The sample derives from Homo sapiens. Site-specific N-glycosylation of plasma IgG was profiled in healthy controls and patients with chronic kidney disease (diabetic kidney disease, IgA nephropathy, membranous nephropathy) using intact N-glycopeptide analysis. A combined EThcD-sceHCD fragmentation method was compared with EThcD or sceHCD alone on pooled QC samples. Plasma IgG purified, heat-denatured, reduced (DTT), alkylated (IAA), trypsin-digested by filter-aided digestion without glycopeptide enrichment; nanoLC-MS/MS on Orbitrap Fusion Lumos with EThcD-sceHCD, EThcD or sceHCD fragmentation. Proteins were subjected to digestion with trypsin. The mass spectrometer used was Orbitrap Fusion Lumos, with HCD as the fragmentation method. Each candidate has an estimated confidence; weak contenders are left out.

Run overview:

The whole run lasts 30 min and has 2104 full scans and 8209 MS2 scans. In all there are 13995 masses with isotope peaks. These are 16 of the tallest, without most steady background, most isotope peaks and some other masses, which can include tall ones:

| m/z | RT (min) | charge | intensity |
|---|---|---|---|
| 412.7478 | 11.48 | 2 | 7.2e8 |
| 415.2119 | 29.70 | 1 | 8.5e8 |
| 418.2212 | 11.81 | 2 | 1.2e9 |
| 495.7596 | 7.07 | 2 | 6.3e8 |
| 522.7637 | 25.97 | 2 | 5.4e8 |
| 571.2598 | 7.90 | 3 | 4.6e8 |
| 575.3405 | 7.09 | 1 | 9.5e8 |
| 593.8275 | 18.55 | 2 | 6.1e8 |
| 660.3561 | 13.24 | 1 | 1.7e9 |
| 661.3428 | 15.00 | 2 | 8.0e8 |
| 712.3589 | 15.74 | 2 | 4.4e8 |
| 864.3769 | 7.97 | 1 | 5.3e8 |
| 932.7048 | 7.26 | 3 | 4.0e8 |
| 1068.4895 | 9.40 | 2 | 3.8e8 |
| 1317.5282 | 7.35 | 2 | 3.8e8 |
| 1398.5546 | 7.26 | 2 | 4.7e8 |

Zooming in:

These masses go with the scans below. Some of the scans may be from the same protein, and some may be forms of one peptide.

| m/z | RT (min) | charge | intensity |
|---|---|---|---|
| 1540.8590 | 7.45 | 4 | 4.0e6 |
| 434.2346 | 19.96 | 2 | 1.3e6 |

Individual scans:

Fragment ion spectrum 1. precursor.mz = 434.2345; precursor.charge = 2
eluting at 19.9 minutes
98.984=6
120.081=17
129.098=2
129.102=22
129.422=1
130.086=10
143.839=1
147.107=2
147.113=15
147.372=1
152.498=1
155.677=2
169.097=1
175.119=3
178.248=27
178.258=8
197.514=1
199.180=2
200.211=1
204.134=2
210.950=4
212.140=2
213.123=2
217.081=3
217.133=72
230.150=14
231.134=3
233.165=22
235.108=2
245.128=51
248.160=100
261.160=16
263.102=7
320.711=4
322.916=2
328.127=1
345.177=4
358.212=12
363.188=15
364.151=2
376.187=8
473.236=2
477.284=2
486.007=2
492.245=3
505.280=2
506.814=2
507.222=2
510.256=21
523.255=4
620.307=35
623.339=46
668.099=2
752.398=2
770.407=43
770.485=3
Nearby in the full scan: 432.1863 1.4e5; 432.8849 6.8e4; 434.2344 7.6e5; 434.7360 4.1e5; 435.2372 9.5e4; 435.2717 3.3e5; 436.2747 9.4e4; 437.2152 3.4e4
What it could be:
* PFLFDTK (0.90)
Ion assignments: 147.113 is y1 | 248.160 is y2 | 363.188 is y3 | 510.256 is y4 | 623.339 is y5 | 770.407 is y6 | 245.128 is b2 | 358.212 is b3 | 505.280 is b4 | 620.307 is b5 | 129.102 is y1-H2O | 130.086 is y1-NH3 | 230.150 is y2-H2O | 231.134 is y2-NH3 | 345.177 is y3-H2O | 492.245 is y4-H2O | 752.398 is y6-H2O | 217.133 is a2 | 477.284 is a4 | 217.081 is int DT | 233.165 is int FL-CO | 235.108 is int FD-CO | 261.160 is int FL | 263.102 is int FD | 364.151 is int FDT | 376.187 is int LFD | 523.255 is int FLFD | 120.081 is imm(F)

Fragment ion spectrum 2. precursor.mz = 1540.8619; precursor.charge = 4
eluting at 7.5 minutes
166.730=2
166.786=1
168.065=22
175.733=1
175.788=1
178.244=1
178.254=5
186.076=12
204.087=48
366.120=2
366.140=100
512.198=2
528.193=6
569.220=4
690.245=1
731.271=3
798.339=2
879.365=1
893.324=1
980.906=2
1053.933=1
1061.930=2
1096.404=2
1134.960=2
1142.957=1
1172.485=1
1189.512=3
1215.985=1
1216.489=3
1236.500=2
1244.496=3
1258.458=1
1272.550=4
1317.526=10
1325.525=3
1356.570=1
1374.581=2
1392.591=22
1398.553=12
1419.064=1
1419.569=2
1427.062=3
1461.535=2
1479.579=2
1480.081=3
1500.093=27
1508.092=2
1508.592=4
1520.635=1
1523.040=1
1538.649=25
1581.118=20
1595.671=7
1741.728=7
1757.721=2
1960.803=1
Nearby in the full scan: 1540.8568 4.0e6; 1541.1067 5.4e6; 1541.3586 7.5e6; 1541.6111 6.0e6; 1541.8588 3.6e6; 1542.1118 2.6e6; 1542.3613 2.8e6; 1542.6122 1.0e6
What it could be: unidentified

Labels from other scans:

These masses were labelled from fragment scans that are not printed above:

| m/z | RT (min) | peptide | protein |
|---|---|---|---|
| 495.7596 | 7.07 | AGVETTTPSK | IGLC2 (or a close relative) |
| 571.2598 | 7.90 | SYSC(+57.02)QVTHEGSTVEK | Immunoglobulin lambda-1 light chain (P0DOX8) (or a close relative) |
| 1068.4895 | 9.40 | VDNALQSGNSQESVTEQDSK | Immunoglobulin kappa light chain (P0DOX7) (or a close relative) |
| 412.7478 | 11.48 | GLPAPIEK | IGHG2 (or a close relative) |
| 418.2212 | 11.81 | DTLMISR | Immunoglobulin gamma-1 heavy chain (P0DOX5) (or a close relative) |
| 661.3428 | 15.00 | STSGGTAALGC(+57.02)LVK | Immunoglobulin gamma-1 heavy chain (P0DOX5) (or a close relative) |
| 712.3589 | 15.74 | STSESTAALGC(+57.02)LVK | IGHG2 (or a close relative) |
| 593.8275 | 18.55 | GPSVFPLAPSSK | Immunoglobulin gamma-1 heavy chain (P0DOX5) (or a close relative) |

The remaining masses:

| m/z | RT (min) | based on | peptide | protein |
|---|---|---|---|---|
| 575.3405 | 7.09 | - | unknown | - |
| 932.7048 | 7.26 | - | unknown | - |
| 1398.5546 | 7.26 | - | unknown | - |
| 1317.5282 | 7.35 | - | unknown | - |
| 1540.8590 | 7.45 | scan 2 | unknown | - |
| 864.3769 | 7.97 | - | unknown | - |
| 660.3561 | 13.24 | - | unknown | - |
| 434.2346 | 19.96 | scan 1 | PFLFDTK | - |
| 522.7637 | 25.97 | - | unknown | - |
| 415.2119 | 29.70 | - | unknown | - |